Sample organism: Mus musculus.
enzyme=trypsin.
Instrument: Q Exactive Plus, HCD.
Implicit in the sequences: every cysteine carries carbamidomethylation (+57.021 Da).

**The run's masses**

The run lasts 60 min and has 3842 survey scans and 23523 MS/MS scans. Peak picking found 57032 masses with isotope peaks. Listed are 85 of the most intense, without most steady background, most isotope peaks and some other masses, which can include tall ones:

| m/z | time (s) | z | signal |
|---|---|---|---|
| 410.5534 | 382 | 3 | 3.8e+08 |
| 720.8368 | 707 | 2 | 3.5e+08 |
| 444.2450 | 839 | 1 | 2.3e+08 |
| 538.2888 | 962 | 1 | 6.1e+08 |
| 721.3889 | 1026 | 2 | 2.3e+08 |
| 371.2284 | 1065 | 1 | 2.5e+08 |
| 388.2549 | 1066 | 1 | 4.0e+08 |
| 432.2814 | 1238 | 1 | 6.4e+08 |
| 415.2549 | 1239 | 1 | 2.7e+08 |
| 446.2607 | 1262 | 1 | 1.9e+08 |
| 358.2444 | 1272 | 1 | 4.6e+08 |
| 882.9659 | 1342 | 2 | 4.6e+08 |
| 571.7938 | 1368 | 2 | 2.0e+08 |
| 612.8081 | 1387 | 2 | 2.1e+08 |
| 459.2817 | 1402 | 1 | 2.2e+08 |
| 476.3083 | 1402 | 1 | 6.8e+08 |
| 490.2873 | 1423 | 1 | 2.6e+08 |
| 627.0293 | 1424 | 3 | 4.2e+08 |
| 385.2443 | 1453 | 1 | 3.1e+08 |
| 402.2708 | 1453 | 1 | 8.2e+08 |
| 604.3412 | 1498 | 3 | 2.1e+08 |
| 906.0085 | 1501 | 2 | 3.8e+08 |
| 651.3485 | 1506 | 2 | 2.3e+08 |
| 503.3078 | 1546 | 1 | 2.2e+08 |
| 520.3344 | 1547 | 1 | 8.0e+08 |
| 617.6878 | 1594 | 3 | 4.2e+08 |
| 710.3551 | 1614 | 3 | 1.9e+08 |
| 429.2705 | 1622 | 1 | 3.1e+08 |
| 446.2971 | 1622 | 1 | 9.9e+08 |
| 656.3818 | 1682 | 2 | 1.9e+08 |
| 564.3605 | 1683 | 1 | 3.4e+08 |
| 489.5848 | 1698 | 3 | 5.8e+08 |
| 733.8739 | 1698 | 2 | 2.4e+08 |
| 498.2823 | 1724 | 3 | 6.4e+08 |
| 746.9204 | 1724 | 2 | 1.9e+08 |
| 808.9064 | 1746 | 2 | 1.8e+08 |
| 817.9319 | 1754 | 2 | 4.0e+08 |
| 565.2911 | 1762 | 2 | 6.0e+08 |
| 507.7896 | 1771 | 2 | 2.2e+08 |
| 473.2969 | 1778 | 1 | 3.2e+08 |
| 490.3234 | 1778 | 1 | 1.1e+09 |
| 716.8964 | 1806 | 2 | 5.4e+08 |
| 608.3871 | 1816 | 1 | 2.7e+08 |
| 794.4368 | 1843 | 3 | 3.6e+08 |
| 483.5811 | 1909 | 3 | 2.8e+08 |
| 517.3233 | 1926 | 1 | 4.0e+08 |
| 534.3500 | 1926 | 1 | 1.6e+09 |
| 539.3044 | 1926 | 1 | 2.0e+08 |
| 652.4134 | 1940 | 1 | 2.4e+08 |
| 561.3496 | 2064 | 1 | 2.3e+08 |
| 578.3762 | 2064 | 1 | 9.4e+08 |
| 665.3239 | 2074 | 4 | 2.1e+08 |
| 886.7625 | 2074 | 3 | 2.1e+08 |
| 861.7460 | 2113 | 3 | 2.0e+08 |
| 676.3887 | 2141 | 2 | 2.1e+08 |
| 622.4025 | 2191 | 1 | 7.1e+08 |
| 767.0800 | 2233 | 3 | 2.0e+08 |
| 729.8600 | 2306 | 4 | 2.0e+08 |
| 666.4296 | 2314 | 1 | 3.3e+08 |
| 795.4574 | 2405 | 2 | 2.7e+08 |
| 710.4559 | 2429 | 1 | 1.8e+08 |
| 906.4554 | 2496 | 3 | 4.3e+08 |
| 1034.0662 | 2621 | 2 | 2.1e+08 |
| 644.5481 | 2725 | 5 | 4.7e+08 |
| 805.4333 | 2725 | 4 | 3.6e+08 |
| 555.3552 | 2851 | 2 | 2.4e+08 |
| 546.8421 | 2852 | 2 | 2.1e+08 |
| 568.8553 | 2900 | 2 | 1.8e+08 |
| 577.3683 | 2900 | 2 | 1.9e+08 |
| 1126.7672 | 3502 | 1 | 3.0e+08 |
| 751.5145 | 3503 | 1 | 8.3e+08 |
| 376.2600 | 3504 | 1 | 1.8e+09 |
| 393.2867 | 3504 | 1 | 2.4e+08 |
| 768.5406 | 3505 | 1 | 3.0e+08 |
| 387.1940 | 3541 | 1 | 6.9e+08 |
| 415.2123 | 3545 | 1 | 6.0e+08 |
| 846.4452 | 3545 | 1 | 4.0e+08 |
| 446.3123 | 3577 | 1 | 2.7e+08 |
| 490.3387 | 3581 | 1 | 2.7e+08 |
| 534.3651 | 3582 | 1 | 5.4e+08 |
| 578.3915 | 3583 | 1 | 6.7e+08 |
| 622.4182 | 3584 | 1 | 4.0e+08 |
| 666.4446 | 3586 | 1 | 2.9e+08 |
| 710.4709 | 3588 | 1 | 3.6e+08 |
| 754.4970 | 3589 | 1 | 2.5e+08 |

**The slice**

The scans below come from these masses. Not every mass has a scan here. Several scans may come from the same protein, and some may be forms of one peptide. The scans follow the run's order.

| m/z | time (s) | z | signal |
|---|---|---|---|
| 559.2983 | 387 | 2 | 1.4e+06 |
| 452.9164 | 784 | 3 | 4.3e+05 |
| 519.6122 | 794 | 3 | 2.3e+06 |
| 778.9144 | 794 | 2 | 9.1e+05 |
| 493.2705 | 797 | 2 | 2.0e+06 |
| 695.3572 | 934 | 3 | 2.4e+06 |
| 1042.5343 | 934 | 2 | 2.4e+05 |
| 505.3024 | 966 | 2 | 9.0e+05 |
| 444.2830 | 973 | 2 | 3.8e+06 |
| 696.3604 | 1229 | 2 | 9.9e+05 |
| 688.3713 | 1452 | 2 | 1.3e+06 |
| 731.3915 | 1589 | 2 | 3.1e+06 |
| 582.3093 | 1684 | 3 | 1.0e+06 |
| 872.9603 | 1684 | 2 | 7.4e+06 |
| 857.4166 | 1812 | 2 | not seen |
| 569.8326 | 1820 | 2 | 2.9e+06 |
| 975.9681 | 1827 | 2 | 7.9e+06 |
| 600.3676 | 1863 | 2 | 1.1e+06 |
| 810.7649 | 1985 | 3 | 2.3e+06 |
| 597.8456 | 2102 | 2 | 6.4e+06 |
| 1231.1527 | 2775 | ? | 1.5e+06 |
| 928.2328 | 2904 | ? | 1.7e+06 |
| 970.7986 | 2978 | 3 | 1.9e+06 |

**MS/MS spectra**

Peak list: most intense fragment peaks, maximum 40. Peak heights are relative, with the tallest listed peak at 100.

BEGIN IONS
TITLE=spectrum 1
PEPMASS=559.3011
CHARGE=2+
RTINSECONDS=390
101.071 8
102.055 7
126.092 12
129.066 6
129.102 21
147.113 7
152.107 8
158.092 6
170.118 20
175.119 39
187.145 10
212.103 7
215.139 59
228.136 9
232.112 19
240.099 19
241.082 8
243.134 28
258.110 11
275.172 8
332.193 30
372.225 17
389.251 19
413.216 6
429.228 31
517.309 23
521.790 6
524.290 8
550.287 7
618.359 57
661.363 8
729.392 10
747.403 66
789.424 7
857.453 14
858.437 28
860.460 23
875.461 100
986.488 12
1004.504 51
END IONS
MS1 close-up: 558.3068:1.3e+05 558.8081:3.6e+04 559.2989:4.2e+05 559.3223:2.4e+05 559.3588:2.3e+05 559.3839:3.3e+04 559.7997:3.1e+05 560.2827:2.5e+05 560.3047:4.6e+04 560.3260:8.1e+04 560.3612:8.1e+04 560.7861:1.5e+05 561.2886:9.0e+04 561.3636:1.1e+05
Interpretation: IEQETQK[hydroxyisobutyryl]R
Confidence: 0.90
From: Rho-associated protein kinase 2 (Rock2, P70336)
Fragment ions: Imm-Q = 101.071; Imm-E = 102.055; y1-NH3 = 158.092; y1 = 175.119; a2 = 215.139; EQ-H2O internal = 240.099; b2 = 243.134; EQ internal = 258.110; y2-NH3 = 372.225; y2 = 389.251; y6-H2O(2+) = 429.228; y3 = 517.309; p-H2O(2+) = 550.287; y4 = 618.359; y5-H2O = 729.392; y5 = 747.403; y6-H2O = 857.453; y6-NH3 = 858.437; y6 = 875.461; y7-H2O = 986.488; y7 = 1004.504

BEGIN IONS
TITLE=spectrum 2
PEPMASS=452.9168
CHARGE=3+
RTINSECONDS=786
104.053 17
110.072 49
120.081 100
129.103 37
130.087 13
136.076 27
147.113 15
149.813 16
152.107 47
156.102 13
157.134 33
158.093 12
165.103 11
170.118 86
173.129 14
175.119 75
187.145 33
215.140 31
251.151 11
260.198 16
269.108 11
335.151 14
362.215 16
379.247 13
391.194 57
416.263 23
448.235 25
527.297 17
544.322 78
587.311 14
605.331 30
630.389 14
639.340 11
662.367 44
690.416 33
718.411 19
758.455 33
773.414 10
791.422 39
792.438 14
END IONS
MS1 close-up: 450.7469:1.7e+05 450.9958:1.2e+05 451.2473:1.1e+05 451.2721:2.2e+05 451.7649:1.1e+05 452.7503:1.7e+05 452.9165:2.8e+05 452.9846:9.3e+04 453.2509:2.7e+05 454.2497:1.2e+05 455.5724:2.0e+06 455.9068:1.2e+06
Interpretation: KLHMELK[hydroxyisobutyryl]SER
Confidence: 0.90
From: Rho-associated protein kinase 2 (Rock2, P70336)
Fragment ions: Imm-M = 104.053; Imm-H = 110.072; y1-NH3 = 158.093; y1 = 175.119; b3-NH3 = 362.215; b3 = 379.247; y3 = 391.194; b8(2+) = 527.297; y4-H2O = 587.311; y4 = 605.331; b5 = 639.340; y5 = 718.411

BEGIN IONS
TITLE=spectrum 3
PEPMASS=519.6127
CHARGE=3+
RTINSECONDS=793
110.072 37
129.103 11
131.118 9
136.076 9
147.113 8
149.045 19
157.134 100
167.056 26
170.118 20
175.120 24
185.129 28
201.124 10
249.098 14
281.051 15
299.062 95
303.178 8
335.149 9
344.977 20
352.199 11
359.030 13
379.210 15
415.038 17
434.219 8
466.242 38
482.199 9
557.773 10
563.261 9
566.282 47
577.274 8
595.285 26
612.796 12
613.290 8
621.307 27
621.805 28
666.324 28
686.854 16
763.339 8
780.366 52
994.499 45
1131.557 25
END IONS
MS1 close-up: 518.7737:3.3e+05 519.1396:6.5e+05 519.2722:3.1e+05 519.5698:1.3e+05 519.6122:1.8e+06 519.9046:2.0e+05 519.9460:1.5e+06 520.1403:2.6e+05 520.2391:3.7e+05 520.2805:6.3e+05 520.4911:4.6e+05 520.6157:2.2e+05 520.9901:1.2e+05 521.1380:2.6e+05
Interpretation: ALLQHK[hydroxyisobutyryl]NAEYQR
Confidence: 0.90
From: Rho-associated protein kinase 2 (Rock2, P70336)
Fragment ions: Imm-H = 110.072; Imm-Y = 136.076; a2 = 157.134; y1 = 175.120; b2 = 185.129; y2 = 303.178; HK[hydroxyisobutyryl] internal = 352.199; LQH internal = 379.210; y3 = 466.242; y8-NH3(2+) = 557.773; y8(2+) = 566.282; y4-H2O = 577.274; y4 = 595.285; y9-H2O(2+) = 621.307; y9-NH3(2+) = 621.805; y5 = 666.324; y10(2+) = 686.854; y6-NH3 = 763.339; y6 = 780.366; y7 = 994.499; y8 = 1131.557

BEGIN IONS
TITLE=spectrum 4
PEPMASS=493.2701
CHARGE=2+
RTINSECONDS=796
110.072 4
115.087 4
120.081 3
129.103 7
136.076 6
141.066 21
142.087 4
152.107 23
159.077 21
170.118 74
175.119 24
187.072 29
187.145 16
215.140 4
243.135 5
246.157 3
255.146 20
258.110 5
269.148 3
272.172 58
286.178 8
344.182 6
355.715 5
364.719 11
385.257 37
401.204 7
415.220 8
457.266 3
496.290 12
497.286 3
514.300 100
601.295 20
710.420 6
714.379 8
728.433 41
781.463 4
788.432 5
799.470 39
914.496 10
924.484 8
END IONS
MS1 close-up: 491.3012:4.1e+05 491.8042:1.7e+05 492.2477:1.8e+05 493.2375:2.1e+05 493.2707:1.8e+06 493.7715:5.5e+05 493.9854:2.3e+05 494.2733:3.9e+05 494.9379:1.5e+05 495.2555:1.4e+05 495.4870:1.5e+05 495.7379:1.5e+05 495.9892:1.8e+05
Interpretation: ADAK[hydroxyisobutyryl]EIPR
Confidence: 0.90
From: Rho-associated protein kinase 2 (Rock2, P70336)
Fragment ions: a2 = 159.077; y1 = 175.119; b2 = 187.072; EI-CO internal = 215.140; EI internal = 243.135; y2-NH3 = 255.146; b3 = 258.110; y2 = 272.172; AK[hydroxyisobutyryl] internal = 286.178; K[hydroxyisobutyryl]E internal = 344.182; y5-H2O(2+) = 355.715; y5(2+) = 364.719; y3 = 385.257; DAK[hydroxyisobutyryl] internal = 401.204; AK[hydroxyisobutyryl]E internal = 415.220; K[hydroxyisobutyryl]EI internal = 457.266; y4-H2O = 496.290; y4 = 514.300; y5-H2O = 710.420; y5 = 728.433; y6-H2O = 781.463; y6 = 799.470; y7 = 914.496

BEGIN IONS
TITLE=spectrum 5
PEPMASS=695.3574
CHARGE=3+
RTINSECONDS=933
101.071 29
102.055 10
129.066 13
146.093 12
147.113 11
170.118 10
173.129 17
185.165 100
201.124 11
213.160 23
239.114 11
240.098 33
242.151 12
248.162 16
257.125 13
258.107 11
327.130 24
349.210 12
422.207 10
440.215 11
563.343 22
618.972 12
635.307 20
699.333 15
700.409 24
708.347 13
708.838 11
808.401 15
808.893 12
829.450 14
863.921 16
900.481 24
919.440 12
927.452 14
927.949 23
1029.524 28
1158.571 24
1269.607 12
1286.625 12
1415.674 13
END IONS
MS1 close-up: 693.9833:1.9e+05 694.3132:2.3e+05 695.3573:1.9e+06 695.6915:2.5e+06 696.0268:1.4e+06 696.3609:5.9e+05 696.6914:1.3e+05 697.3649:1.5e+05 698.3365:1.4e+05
Interpretation: VIQQSLEQEEAEHK[hydroxyisobutyryl]TTK
Confidence: 0.90
From: Rho-associated protein kinase 2 (Rock2, P70336)
Fragment ions: Imm-Q = 101.071; Imm-E = 102.055; y1 = 147.113; SL-CO internal = 173.129; a2 = 185.165; SL internal = 201.124; b2 = 213.160; IQ internal = 242.151; y2 = 248.162; QQ internal = 257.125; y3 = 349.210; y4 = 563.343; y10-NH3(2+) = 635.307; y11-H2O(2+) = 699.333; y5 = 700.409; y11(2+) = 708.347; y13(2+) = 808.401; y6 = 829.450; y14-NH3(2+) = 863.921; y7 = 900.481; y15-H2O(2+) = 927.452; y15-NH3(2+) = 927.949; y8 = 1029.524; y9 = 1158.571; y10-NH3 = 1269.607; y10 = 1286.625; y11 = 1415.674

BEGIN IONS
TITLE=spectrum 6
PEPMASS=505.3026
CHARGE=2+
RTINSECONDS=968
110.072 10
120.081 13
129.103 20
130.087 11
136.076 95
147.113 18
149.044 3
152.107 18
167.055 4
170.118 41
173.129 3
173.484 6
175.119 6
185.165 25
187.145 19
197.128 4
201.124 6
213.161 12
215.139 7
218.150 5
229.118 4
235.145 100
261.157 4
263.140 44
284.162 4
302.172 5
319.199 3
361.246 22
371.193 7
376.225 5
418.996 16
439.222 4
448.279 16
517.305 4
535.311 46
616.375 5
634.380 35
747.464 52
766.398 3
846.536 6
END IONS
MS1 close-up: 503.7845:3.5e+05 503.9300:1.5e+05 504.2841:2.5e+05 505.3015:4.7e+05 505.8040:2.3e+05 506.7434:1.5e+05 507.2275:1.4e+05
Interpretation: YVIVSSK[hydroxyisobutyryl]K
Confidence: 0.90
From: Rho-associated protein kinase 2 (Rock2, P70336)
Fragment ions: y1-H2O = 129.103; y1-NH3 = 130.087; Imm-Y = 136.076; y1 = 147.113; VI-CO internal = 185.165; VI internal = 213.161; a2 = 235.145; b2 = 263.140; SK[hydroxyisobutyryl]-H2O internal = 284.162; SK[hydroxyisobutyryl] internal = 302.172; y2 = 361.246; b3 = 376.225; y3 = 448.279; y4-H2O = 517.305; y4 = 535.311; y5-H2O = 616.375; y5 = 634.380; y6 = 747.464; y7 = 846.536

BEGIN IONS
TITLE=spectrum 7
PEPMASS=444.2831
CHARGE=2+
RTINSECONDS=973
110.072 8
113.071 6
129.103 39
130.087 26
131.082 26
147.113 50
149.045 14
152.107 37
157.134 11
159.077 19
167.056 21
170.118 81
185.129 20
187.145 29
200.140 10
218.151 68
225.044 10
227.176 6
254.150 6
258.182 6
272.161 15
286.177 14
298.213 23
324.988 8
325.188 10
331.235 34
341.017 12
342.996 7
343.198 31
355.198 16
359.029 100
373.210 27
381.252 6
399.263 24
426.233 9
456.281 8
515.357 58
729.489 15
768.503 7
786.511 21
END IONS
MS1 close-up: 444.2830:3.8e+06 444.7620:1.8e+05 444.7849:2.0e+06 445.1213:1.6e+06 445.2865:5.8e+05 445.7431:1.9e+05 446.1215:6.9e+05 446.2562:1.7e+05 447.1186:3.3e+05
Interpretation: TGK[hydroxyisobutyryl]ALLAK
Confidence: 0.90
From: Rho-associated protein kinase 2 (Rock2, P70336)
Fragment ions: y1-H2O = 129.103; y1-NH3 = 130.087; a2 = 131.082; y1 = 147.113; b2 = 159.077; y2-H2O = 200.140; y2 = 218.151; y5(2+) = 258.182; ALL internal = 298.213; y3 = 331.235; GK[hydroxyisobutyryl]A internal = 343.198; b3-H2O = 355.198; b3 = 373.210; K[hydroxyisobutyryl]AL internal = 399.263; b4-H2O = 426.233; GK[hydroxyisobutyryl]AL internal = 456.281; y5 = 515.357; y6 = 729.489; y7 = 786.511

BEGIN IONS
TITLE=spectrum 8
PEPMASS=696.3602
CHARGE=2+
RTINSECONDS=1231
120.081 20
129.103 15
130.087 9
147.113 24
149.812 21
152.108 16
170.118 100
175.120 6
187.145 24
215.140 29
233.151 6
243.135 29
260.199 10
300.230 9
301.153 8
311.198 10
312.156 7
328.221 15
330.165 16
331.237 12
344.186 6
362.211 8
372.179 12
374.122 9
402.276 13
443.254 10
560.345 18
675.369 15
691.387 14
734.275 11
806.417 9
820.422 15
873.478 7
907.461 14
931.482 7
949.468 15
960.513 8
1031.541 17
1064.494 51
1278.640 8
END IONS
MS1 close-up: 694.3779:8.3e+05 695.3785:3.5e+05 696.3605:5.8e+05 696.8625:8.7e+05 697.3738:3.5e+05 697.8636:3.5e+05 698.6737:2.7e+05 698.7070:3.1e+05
Interpretation: LK[hydroxyisobutyryl]DEEMSAAAIK
Confidence: 0.90
From: Rho-associated protein kinase 2 (Rock2, P70336)
Fragment ions: y1-H2O = 129.103; y1-NH3 = 130.087; y1 = 147.113; y2 = 260.199; a2 = 300.230; SAAA internal = 301.153; b2-NH3 = 311.198; b2 = 328.221; y3 = 331.237; DEE internal = 374.122; y4 = 402.276; b3 = 443.254; y6 = 560.345; y7 = 691.387; y8 = 820.422; y9 = 949.468; y10 = 1064.494; y11 = 1278.640

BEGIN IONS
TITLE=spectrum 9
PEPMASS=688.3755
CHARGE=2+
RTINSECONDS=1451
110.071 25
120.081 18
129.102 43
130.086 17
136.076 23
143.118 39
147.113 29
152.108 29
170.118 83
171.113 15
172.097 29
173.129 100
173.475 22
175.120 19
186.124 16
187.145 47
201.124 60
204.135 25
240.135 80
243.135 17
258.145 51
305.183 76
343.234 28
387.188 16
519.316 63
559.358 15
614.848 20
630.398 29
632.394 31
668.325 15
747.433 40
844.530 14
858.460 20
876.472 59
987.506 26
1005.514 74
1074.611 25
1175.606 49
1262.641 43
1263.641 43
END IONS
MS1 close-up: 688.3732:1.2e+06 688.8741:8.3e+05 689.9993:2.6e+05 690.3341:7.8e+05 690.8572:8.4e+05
Interpretation: ISGLEEDLK[hydroxyisobutyryl]TGK
Confidence: 0.90
From: Rho-associated protein kinase 2 (Rock2, P70336)
Fragment ions: y1-H2O = 129.102; y1-NH3 = 130.086; GL-CO internal = 143.118; y1 = 147.113; GL internal = 171.113; a2 = 173.129; y2-H2O = 186.124; b2 = 201.124; y2 = 204.135; b3-H2O = 240.135; LE internal = 243.135; b3 = 258.145; y3 = 305.183; SGLE internal = 387.188; y4 = 519.316; y5 = 632.394; y6 = 747.433; y7-H2O = 858.460; y7 = 876.472; y8-H2O = 987.506; y8 = 1005.514; y10 = 1175.606; y11 = 1262.641; y11 M+1 = 1263.641

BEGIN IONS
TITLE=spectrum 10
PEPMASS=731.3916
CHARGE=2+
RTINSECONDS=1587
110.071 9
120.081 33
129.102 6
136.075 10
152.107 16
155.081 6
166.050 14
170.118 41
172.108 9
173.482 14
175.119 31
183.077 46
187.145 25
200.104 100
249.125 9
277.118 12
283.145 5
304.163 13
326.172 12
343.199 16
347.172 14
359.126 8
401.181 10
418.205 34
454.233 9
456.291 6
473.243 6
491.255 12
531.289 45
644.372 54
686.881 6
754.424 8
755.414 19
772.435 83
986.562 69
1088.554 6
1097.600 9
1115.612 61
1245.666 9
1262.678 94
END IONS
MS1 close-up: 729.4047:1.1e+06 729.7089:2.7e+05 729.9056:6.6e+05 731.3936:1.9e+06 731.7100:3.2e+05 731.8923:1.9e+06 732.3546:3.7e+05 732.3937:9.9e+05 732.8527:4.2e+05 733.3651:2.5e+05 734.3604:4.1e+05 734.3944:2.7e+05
Interpretation: AQFEK[hydroxyisobutyryl]QLLNER
Confidence: 0.90
From: Rho-associated protein kinase 2 (Rock2, P70336)
Fragment ions: Imm-F = 120.081; a2 = 172.108; y1 = 175.119; b2-NH3 = 183.077; b2 = 200.104; FE-CO internal = 249.125; FE internal = 277.118; y2 = 304.163; K[hydroxyisobutyryl]Q internal = 343.199; b3 = 347.172; y3-NH3 = 401.181; y3 = 418.205; y4 = 531.289; y5 = 644.372; y6-H2O = 754.424; y6-NH3 = 755.414; y6 = 772.435; y7 = 986.562; y8-H2O = 1097.600; y8 = 1115.612; y9 = 1262.678

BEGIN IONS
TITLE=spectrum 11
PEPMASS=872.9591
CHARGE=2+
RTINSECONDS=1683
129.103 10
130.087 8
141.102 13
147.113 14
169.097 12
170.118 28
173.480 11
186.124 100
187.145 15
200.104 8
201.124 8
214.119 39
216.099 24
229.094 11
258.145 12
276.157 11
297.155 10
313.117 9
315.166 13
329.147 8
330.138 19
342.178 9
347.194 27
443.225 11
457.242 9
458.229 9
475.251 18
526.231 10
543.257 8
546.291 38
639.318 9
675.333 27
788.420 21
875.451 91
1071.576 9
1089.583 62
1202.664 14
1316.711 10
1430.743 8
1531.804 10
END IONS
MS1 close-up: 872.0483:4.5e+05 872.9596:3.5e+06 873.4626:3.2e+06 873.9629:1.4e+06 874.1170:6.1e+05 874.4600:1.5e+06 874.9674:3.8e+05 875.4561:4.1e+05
Interpretation: NVTNNLK[hydroxyisobutyryl]SLEAQAEK
Confidence: 0.90
From: Tropomyosin alpha-3 chain (Tpm3, P21107)
Fragment ions: y1-H2O = 129.103; y1-NH3 = 130.087; y1 = 147.113; a2 = 186.124; AQ internal = 200.104; VT internal = 201.124; b2 = 214.119; TN internal = 216.099; NN internal = 229.094; y2-H2O = 258.145; y2 = 276.157; b3-H2O = 297.155; b3 = 315.166; EAQ internal = 329.147; NNL internal = 342.178; y3 = 347.194; TNNL internal = 443.225; y4-H2O = 457.242; y4-NH3 = 458.229; y4 = 475.251; b5-NH3 = 526.231; b5 = 543.257; y5 = 546.291; b6-NH3 = 639.318; y6 = 675.333; y7 = 788.420; y8 = 875.451; y9-H2O = 1071.576; y9 = 1089.583; y10 = 1202.664; y11 = 1316.711; y12 = 1430.743; y13 = 1531.804

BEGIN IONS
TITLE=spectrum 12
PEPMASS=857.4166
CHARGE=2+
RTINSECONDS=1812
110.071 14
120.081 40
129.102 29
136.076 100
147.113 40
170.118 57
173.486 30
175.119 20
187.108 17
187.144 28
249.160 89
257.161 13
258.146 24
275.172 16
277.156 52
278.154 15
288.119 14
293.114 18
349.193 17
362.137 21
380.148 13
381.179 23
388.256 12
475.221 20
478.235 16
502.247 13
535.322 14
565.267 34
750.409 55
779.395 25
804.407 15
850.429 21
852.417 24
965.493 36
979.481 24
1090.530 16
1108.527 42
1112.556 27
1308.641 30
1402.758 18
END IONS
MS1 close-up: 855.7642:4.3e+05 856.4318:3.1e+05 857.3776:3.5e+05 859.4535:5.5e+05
Interpretation: IYESIEEAK[hydroxyisobutyryl]SEAMK
Confidence: 0.90
From: Rho-associated protein kinase 2 (Rock2, P70336)
Fragment ions: y1-H2O = 129.102; Imm-Y = 136.076; y1 = 147.113; a2 = 249.160; b2 = 277.156; y2 = 278.154; SEA internal = 288.119; YE internal = 293.114; y3 = 349.193; YES-H2O internal = 362.137; YES internal = 380.148; b4-H2O = 475.221; y4 = 478.235; y5 = 565.267; y6 = 779.395; y7 = 850.429; y8 = 979.481; y9-H2O = 1090.530; y9 = 1108.527; y11 = 1308.641

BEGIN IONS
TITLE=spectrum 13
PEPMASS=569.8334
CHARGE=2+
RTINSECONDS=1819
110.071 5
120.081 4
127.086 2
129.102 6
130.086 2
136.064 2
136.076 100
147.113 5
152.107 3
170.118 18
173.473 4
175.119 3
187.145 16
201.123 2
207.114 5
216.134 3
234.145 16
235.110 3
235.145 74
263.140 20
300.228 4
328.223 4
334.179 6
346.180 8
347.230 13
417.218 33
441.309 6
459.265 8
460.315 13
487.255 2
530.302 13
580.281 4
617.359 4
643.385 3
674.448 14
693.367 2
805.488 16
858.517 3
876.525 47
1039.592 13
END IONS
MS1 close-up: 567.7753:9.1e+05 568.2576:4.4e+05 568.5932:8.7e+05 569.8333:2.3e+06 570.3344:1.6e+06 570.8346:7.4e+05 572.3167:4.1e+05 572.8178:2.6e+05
Interpretation: VYAMK[hydroxyisobutyryl]LLSK
Confidence: 0.90
From: Rho-associated protein kinase 2 (Rock2, P70336) (or a close relative)
Fragment ions: y1-H2O = 129.102; y1-NH3 = 130.086; Imm-Y = 136.076; y1 = 147.113; LS internal = 201.123; YA-CO internal = 207.114; y2-H2O = 216.134; y2 = 234.145; YA internal = 235.110; a2 = 235.145; b2 = 263.140; K[hydroxyisobutyryl]L-CO internal = 300.228; K[hydroxyisobutyryl]L internal = 328.223; b3 = 334.179; MK[hydroxyisobutyryl] internal = 346.180; y3 = 347.230; AMK[hydroxyisobutyryl] internal = 417.218; K[hydroxyisobutyryl]LL internal = 441.309; MK[hydroxyisobutyryl]L internal = 459.265; y4 = 460.315; AMK[hydroxyisobutyryl]L internal = 530.302; YAMK[hydroxyisobutyryl] internal = 580.281; y5 = 674.448; y6 = 805.488; y7-H2O = 858.517; y7 = 876.525; y8 = 1039.592

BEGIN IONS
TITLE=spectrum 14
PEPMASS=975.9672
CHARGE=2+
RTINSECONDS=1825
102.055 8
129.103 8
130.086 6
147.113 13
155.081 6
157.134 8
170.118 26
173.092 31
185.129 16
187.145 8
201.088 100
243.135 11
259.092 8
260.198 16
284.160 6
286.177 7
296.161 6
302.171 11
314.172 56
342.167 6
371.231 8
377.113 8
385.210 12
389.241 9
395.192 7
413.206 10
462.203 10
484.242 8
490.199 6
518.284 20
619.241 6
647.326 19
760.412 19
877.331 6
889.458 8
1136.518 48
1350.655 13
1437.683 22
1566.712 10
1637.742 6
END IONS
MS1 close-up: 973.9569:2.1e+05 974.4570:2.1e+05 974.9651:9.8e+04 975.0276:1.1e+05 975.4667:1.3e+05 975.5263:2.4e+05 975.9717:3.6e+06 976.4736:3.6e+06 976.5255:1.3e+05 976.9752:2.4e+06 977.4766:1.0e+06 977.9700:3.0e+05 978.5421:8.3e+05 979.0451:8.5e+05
Interpretation: AELAESK[hydroxyisobutyryl]CSELEEELK
Confidence: 0.90
From: Tropomyosin alpha-3 chain (Tpm3, P21107)
Fragment ions: Imm-E = 102.055; y1-H2O = 129.103; y1-NH3 = 130.086; y1 = 147.113; LA-CO internal = 157.134; a2 = 173.092; LA internal = 185.129; b2 = 201.088; EL internal = 243.135; EE internal = 259.092; y2 = 260.198; SK[hydroxyisobutyryl]-H2O internal = 284.160; a3 = 286.177; b3-H2O = 296.161; SK[hydroxyisobutyryl] internal = 302.171; b3 = 314.172; y3-H2O = 371.231; CSE internal = 377.113; b4 = 385.210; y3 = 389.241; SK[hydroxyisobutyryl]C internal = 462.203; CSEL internal = 490.199; y4 = 518.284; y5 = 647.326; y6 = 760.412; y7 = 889.458; y9 = 1136.518; y10 = 1350.655; y11 = 1437.683; y12 = 1566.712

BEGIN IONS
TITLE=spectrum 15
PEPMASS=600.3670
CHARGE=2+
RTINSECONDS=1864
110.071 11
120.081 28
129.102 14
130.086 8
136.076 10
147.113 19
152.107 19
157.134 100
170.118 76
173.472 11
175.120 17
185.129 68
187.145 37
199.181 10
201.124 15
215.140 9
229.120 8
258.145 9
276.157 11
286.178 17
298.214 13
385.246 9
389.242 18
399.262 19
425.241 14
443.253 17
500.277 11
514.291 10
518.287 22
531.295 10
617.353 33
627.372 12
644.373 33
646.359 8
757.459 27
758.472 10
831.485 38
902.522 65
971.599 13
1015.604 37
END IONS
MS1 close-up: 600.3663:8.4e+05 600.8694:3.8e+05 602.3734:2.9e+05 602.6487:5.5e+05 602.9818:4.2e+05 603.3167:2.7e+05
Interpretation: ALLAK[hydroxyisobutyryl]VELEK
Confidence: 0.90
From: Rho-associated protein kinase 2 (Rock2, P70336)
Fragment ions: y1-H2O = 129.102; y1-NH3 = 130.086; y1 = 147.113; a2 = 157.134; b2 = 185.129; VE-CO internal = 201.124; VE internal = 229.120; y2-H2O = 258.145; y2 = 276.157; AK[hydroxyisobutyryl] internal = 286.178; b3 = 298.214; AK[hydroxyisobutyryl]V internal = 385.246; y3 = 389.242; LAK[hydroxyisobutyryl] internal = 399.262; y7-NH3(2+) = 443.253; y4-H2O = 500.277; AK[hydroxyisobutyryl]VE internal = 514.291; y4 = 518.287; y5 = 617.353; y6 = 831.485; y7 = 902.522; y8 = 1015.604

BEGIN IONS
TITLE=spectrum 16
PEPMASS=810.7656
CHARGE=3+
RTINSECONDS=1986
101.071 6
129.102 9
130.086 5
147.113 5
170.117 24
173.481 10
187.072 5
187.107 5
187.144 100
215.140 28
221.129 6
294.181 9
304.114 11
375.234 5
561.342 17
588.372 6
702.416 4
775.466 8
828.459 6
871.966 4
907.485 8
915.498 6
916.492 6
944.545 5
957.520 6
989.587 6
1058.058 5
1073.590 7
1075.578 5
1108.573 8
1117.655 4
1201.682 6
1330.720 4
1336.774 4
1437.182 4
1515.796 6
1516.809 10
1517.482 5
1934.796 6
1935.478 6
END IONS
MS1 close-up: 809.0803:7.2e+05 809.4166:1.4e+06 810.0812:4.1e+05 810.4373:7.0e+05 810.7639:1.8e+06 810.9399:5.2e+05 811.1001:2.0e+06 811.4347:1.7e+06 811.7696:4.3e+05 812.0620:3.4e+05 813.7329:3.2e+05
Interpretation: TLTSDVANLANEKEELNNK[hydroxyisobutyryl]LK
Confidence: 0.85
From: Rho-associated protein kinase 2 (Rock2, P70336)
Fragment ions: y1-H2O = 129.102; y1-NH3 = 130.086; y1 = 147.113; a2 = 187.144; b2 = 215.140; TSD internal = 304.114; y4 = 588.372; y5 = 702.416; y14(2+) = 871.966; y15(2+) = 907.485; y7 = 944.545; y18(2+) = 1058.058; y8 = 1073.590; y19(2+) = 1108.573; y9 = 1201.682; y10 = 1330.720; y12 = 1515.796; y12 M+1 = 1516.809

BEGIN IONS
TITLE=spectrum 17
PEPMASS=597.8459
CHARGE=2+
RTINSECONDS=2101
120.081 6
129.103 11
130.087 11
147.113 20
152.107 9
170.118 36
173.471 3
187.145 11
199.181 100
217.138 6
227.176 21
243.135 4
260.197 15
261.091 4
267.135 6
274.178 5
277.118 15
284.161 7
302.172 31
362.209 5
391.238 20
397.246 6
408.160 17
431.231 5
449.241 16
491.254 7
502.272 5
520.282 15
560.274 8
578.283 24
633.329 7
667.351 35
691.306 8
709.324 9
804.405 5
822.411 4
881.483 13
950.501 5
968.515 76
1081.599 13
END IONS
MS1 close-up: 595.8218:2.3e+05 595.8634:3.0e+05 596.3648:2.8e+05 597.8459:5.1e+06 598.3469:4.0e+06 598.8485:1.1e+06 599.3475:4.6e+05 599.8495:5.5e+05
Interpretation: LLSK[hydroxyisobutyryl]FEMIK
Confidence: 0.90
From: Rho-associated protein kinase 2 (Rock2, P70336) (or a close relative)
Fragment ions: Imm-F = 120.081; y1-H2O = 129.103; y1-NH3 = 130.087; y1 = 147.113; a2 = 199.181; b2 = 227.176; y2 = 260.197; EM internal = 261.091; SK[hydroxyisobutyryl]-CO internal = 274.178; FE internal = 277.118; SK[hydroxyisobutyryl]-H2O internal = 284.161; SK[hydroxyisobutyryl] internal = 302.172; K[hydroxyisobutyryl]F internal = 362.209; y3 = 391.238; FEM internal = 408.160; SK[hydroxyisobutyryl]F-H2O internal = 431.231; SK[hydroxyisobutyryl]F internal = 449.241; K[hydroxyisobutyryl]FE internal = 491.254; y4-H2O = 502.272; y4 = 520.282; SK[hydroxyisobutyryl]FE internal = 578.283; y5 = 667.351; y6 = 881.483; y7-H2O = 950.501; y7 = 968.515; y8 = 1081.599

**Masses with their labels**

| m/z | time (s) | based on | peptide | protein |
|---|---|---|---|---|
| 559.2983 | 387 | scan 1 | IEQETQK[hydroxyisobutyryl]R | Rock2 |
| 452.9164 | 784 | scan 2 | KLHMELK[hydroxyisobutyryl]SER | Rock2 |
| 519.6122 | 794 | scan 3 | ALLQHK[hydroxyisobutyryl]NAEYQR | Rock2 |
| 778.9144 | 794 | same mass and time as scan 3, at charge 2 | ALLQHK[hydroxyisobutyryl]NAEYQR | Rock2 |
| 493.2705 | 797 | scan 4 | ADAK[hydroxyisobutyryl]EIPR | Rock2 |
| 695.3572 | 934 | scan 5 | VIQQSLEQEEAEHK[hydroxyisobutyryl]TTK | Rock2 |
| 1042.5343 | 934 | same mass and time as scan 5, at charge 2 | VIQQSLEQEEAEHK[hydroxyisobutyryl]TTK | Rock2 |
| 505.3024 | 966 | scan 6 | YVIVSSK[hydroxyisobutyryl]K | Rock2 |
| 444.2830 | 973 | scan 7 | TGK[hydroxyisobutyryl]ALLAK | Rock2 |
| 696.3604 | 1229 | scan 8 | LK[hydroxyisobutyryl]DEEMSAAAIK | Rock2 |
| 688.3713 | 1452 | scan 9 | ISGLEEDLK[hydroxyisobutyryl]TGK | Rock2 |
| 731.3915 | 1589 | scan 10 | AQFEK[hydroxyisobutyryl]QLLNER | Rock2 |
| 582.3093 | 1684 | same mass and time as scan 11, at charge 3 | NVTNNLK[hydroxyisobutyryl]SLEAQAEK | Tpm3 |
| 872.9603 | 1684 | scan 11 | NVTNNLK[hydroxyisobutyryl]SLEAQAEK | Tpm3 |
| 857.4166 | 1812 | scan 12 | IYESIEEAK[hydroxyisobutyryl]SEAMK | Rock2 |
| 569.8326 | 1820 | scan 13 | VYAMK[hydroxyisobutyryl]LLSK | Rock2 (or a close relative) |
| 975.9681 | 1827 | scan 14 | AELAESK[hydroxyisobutyryl]CSELEEELK | Tpm3 |
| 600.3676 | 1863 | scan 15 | ALLAK[hydroxyisobutyryl]VELEK | Rock2 |
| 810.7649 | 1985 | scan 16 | TLTSDVANLANEKEELNNK[hydroxyisobutyryl]LK | Rock2 |
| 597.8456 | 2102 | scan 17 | LLSK[hydroxyisobutyryl]FEMIK | Rock2 (or a close relative) |
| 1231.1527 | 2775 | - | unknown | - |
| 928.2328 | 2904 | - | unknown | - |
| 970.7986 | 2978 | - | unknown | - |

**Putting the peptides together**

- Scans 1, 2, 3, 4, 5, 6, 7, 8, 9, 10, 12, 13, 15, 16 and 17: 15 peptides of Rho-associated protein kinase 2 (Rock2, P70336). These scans cover residues 117-130, 506-517, 648-669, 696-712, 721-734, 796-803, 977-997, 1006-1028, 1065-1074, 1174-1181 and 1219-1226 of its 1388 residues. 2 of the peptides could also come from a close relative.
- Scans 11 and 14: 2 peptides of Tropomyosin alpha-3 chain (Tpm3, P21107). These scans cover residues 184-214 of its 285 residues.